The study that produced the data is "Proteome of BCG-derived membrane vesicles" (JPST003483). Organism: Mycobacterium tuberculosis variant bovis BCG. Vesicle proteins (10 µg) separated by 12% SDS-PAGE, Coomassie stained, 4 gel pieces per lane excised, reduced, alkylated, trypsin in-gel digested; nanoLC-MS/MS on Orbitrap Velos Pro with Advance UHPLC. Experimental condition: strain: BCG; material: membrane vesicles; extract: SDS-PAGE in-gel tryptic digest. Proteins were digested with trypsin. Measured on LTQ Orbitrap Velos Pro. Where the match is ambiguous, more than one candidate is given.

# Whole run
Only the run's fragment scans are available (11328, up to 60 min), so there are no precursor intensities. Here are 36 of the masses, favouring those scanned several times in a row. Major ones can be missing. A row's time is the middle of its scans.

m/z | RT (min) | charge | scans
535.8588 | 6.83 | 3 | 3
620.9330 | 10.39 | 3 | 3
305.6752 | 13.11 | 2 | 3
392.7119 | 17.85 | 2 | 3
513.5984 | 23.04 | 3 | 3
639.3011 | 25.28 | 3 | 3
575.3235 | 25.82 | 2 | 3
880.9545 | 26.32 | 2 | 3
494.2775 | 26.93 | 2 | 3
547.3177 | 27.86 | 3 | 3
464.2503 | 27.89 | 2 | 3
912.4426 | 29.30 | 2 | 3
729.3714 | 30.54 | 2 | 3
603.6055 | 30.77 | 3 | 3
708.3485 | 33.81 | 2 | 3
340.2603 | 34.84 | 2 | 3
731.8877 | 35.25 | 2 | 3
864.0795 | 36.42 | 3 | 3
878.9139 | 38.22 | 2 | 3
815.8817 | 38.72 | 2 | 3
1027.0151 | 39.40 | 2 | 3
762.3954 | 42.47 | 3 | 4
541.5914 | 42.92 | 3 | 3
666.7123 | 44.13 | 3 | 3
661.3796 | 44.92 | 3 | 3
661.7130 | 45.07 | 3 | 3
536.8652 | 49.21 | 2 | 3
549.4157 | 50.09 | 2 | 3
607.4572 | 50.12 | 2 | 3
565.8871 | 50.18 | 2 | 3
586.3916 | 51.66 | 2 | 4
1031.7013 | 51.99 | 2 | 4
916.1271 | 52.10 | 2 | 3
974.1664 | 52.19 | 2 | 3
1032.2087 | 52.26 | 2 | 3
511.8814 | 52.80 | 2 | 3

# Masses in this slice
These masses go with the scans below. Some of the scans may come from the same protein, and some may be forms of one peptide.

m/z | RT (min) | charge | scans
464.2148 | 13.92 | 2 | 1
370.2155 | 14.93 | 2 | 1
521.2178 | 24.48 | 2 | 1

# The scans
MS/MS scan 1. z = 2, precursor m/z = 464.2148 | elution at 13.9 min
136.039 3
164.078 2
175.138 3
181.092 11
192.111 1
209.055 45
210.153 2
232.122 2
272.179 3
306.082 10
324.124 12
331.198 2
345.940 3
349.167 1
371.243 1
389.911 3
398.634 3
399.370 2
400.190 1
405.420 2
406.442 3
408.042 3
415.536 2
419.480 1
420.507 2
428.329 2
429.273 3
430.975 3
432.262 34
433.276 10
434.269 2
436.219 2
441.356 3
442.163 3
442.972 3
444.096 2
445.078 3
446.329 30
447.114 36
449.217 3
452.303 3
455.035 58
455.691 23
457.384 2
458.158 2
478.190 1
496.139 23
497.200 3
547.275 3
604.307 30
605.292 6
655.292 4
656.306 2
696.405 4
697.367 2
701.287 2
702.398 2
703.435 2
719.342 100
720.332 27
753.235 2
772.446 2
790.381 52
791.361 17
Suggested sequence: HADGDTVGR
ID confidence: confident, 99%
Lower-ranked matches: nothing close
Identified fragments: 719.34 y7 | 790.38 y8 | 432.26 y4 | 604.31 y6 | 455.69 precursor-NH3++ | 324.12 b3 | 547.28 y5 | 331.20 y3

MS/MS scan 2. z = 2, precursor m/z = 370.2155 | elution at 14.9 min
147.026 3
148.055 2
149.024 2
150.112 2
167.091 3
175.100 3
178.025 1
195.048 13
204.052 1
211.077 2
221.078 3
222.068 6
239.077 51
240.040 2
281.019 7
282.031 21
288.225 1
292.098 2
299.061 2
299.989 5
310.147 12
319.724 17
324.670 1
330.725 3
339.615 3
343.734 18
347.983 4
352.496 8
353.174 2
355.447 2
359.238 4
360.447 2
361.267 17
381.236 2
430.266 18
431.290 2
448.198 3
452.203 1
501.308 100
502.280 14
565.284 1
Suggested sequence: THAAALR
ID confidence: unlikely, 35%
Lower-ranked matches: something unlisted (likely, 65%)
Identified fragments: 501.31 y5 | 430.27 y4 | 310.15 b3 | 359.24 y3

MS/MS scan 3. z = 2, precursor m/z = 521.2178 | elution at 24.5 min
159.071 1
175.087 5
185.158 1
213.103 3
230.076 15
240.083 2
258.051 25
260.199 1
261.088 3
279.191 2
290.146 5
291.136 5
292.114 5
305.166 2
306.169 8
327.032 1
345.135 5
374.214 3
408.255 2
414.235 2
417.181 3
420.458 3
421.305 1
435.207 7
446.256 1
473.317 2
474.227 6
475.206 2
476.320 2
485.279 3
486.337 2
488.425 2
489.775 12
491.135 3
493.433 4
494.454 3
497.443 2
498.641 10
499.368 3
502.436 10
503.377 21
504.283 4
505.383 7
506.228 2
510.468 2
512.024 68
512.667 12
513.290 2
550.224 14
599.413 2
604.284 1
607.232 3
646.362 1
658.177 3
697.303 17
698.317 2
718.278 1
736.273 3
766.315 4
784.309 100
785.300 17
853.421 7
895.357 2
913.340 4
Suggested sequence: [+57.0215]-AESFDEMR
ID confidence: probable, 85%
Lower-ranked matches: something unlisted (unlikely, 15%)
Identified fragments: 784.31 y6 | 785.30 y6 M+1 | 697.30 y5 | 550.22 y4 | 306.17 y2 | 435.21 y3 | 345.14 b3 | 913.34 y7 | 766.32 y6-H2O | 736.27 b6 | 417.18 y3-H2O | 607.23 b5 | 698.32 y5 M+1 | 895.36 y7-H2O | 718.28 b6-H2O

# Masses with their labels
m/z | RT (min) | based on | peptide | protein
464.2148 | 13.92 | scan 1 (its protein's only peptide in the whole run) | HADGDTVGR | lspA (rests on one peptide)
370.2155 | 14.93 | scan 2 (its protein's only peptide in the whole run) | THAAALR (only a guess) | Rv3760, if the peptide is right (rests on one peptide)
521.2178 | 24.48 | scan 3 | [+57.0215]-AESFDEMR | bfr